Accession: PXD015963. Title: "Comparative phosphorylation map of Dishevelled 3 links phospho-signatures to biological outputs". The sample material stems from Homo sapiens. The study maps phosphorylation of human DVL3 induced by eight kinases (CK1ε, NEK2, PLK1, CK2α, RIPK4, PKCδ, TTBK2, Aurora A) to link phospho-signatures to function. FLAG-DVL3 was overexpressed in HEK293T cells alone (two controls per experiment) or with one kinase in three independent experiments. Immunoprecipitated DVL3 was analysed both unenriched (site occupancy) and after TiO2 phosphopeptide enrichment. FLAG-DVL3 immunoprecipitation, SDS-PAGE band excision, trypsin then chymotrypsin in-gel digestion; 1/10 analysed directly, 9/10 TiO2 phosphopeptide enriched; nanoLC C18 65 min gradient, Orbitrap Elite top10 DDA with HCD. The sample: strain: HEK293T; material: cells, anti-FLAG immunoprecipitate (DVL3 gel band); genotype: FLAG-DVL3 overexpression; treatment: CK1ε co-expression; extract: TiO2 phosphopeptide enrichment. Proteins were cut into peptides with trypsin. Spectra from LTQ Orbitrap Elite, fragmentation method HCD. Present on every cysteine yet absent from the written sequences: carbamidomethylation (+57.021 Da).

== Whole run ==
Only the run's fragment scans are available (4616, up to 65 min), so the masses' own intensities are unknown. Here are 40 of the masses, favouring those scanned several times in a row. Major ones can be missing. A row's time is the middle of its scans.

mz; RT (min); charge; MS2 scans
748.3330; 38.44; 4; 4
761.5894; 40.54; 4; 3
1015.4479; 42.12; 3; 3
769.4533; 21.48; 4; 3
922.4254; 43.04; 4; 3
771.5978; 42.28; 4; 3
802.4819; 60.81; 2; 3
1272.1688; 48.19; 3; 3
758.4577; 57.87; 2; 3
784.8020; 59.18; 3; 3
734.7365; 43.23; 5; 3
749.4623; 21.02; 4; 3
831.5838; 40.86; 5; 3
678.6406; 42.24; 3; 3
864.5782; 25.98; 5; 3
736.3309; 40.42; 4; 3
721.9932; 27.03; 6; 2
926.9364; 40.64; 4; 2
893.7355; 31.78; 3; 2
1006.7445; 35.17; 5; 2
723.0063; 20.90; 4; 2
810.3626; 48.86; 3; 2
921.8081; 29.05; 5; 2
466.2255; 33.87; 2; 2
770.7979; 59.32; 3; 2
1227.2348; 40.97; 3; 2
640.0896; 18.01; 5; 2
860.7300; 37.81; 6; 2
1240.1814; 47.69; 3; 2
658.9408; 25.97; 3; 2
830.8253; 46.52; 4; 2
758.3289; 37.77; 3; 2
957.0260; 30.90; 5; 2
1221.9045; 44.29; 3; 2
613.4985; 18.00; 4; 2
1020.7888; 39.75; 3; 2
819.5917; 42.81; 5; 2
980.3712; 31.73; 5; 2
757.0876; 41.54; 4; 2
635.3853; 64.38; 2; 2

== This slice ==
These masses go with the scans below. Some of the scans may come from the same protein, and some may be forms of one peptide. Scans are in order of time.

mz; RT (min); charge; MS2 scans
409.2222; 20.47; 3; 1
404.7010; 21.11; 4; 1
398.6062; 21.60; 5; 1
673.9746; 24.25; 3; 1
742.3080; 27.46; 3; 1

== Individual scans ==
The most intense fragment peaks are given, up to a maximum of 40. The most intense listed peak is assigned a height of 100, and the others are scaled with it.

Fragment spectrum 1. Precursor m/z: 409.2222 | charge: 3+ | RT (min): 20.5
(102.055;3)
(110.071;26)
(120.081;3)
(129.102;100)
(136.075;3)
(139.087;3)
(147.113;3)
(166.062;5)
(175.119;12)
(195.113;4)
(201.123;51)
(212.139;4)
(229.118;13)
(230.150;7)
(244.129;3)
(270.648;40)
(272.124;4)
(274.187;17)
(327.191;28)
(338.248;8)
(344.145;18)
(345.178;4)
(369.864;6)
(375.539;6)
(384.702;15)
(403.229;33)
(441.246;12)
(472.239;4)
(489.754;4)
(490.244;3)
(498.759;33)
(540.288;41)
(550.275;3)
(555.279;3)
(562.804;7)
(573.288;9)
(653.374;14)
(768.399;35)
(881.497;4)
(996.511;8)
What each peak is: 175.119 [y1], 274.187 [y2], 403.229 [y3], 540.288 [y4], 270.648 [y4²⁺], 653.374 [y5], 327.191 [y5²⁺], 768.399 [y6], 384.702 [y6²⁺], 441.246 [y7²⁺], 996.511 [y8], 498.759 [y8²⁺], 562.804 [y9²⁺], 375.539 [y9³⁺], 230.150 [b2], 345.178 [b3], 573.288 [b5], 489.754 [y8-H2O²⁺], 490.244 [y8-NH3²⁺], 212.139 [b2-H2O], 555.279 [b5-H2O], 201.123 [int. DI-CO], 229.118 [int. DI], 244.129 [int. KD], 344.145 [int. DID], 472.239 [int. KDID], 102.055 [imm(E)], 110.071 [imm(H)]
Best candidate: TKDIDIHEVR 0.99

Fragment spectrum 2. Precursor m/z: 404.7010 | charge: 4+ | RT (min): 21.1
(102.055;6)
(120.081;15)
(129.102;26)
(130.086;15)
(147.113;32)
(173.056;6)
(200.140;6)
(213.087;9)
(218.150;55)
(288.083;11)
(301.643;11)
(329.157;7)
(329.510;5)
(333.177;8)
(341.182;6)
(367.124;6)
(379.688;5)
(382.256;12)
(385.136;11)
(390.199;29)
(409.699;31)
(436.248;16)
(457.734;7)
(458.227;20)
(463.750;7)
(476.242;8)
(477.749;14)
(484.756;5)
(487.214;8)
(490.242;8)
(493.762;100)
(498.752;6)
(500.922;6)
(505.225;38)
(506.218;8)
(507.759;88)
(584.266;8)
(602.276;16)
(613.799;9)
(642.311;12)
What each peak is: 147.113 [y1], 218.150 [y2], 333.177 [y3], 390.199 [y4], 505.225 [y5], 602.276 [y6], 301.643 [y6²⁺], 477.749 [y9²⁺], 500.922 [y14³⁺], 173.056 [b2], 329.157 [b3], 409.699 [b7²⁺], 458.227 [b8²⁺], 507.759 [b9²⁺], 613.799 [b11²⁺], 642.311 [b12²⁺], 129.102 [y1-H2O], 130.086 [y1-NH3], 200.140 [y2-H2O], 487.214 [y5-H2O], 584.266 [y6-H2O], 498.752 [b9-H2O²⁺], 213.087 [int. PD], 288.083 [int. DGD], 385.136 [int. PDGD], 490.242 [int. GRFE], 102.055 [imm(E)], 120.081 [imm(F)]
Best candidate: DGRFEGRPVPDGDAK 0.99

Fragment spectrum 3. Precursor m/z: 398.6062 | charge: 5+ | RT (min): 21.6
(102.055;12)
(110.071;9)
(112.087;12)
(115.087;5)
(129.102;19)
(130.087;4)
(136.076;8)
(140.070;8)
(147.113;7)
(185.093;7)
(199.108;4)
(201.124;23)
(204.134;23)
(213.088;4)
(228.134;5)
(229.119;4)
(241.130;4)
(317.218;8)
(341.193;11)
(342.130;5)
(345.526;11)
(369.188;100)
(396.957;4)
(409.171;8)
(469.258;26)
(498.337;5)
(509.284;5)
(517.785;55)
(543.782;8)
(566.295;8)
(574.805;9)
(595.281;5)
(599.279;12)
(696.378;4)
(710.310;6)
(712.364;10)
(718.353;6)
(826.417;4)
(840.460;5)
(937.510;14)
What each peak is: 147.113 [y1], 204.134 [y2], 317.218 [y3], 712.364 [y6], 840.460 [y7], 937.510 [y8], 469.258 [y8²⁺], 517.785 [y9²⁺], 345.526 [y9³⁺], 574.805 [y10²⁺], 129.102 [y1-H2O], 130.087 [y1-NH3], 566.295 [y5-NH3], 213.088 [b2-H2O], 369.188 [b3-H2O], 595.281 [b5-H2O], 710.310 [b6-H2O], 102.055 [a1], 201.124 [int. DL-CO], 228.134 [int. LN], 229.119 [int. DL], 342.130 [int. PED], 718.353 [int. PPKEEH], 110.071 [imm(H)], 112.087 [imm(R-NH3)]
Best candidate: ETRPEDLNPPKEEHIGK 0.99

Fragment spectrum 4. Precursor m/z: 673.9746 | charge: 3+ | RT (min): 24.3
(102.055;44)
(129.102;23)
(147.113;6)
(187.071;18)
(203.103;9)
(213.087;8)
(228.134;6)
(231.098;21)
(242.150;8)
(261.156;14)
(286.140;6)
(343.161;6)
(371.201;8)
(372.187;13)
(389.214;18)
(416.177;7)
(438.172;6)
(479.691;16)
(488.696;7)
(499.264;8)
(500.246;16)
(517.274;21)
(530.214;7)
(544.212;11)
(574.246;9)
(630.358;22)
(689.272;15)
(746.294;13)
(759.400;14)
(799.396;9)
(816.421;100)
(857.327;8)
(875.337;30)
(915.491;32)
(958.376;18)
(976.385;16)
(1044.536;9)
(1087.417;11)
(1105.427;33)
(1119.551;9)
What each peak is: 147.113 [y1], 261.156 [y2], 389.214 [y3], 517.274 [y4], 630.358 [y5], 759.400 [y6], 816.421 [y7], 915.491 [y8], 1044.536 [y9], 416.177 [b4], 574.246 [b6], 689.272 [b7], 746.294 [b8], 875.337 [b9], 438.172 [b9²⁺], 976.385 [b10], 488.696 [b10²⁺], 1105.427 [b11], 129.102 [y1-H2O], 372.187 [y3-NH3], 499.264 [y4-H2O], 500.246 [y4-NH3], 371.201 [y6-H2O²⁺], 799.396 [y7-NH3], 857.327 [b9-H2O], 958.376 [b10-H2O], 479.691 [b10-H2O²⁺], 1087.417 [b11-H2O], 544.212 [b11-H2O²⁺], 187.071 [int. GE], 203.103 [int. ET-CO], 213.087 [int. ET-H2O], 231.098 [int. ET], 242.150 [int. IQ], 286.140 [int. EVG], 102.055 [imm(E)]
Best candidate: DGKDGTDGETEVGEIQQNK 0.99

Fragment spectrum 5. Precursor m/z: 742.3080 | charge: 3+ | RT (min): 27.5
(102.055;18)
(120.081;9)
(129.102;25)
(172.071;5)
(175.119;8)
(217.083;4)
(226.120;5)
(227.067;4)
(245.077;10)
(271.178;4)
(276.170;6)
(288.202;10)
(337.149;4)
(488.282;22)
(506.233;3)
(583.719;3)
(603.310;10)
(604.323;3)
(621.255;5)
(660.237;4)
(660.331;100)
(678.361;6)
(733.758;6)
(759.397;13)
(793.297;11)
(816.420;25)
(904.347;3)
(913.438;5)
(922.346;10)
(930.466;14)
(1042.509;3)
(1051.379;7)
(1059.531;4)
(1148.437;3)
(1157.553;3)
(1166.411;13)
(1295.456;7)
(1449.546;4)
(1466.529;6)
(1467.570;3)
What each peak is: 175.119 [y1], 288.202 [y2], 488.282 [y4], 603.310 [y5], 660.331 [y6], 759.397 [y7], 816.420 [y8], 930.466 [y9], 276.170 [b2], 506.233 [b4], 621.255 [b5], 793.297 [b7], 922.346 [b8], 1051.379 [b9], 1166.411 [b10], 583.719 [b10²⁺], 1295.456 [b11], 1466.529 [b13], 733.758 [b13²⁺], 271.178 [y2-NH3], 913.438 [y9-NH3], 172.071 [int. NG], 217.083 [int. DE-CO], 227.067 [int. DE-H2O], 245.077 [int. DE], 102.055 [imm(E)], 120.081 [imm(F)]
Best candidate: FKDDDGDEEDENGVGDAELR 0.98

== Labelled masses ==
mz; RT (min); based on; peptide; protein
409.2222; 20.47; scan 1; TKDIDIHEVR; HNRNPU
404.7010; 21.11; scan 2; DGRFEGRPVPDGDAK; SH3PXD2B
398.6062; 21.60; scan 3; ETRPEDLNPPKEEHIGK; SH3PXD2B
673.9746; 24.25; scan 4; DGKDGTDGETEVGEIQQNK; ZCCHC8
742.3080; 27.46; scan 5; FKDDDGDEEDENGVGDAELR; ZCCHC8

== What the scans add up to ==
- Scans 2 and 3: 2 peptides of SH3 and PX domain-containing protein 2B (SH3PXD2B, A1X283). These scans cover residues 123-139 and 322-336 of its 911 residues.
- Scans 4 and 5: 2 peptides of Zinc finger CCHC domain-containing protein 8 (ZCCHC8, Q6NZY4). These scans cover residues 31-50 and 337-355 of its 707 residues.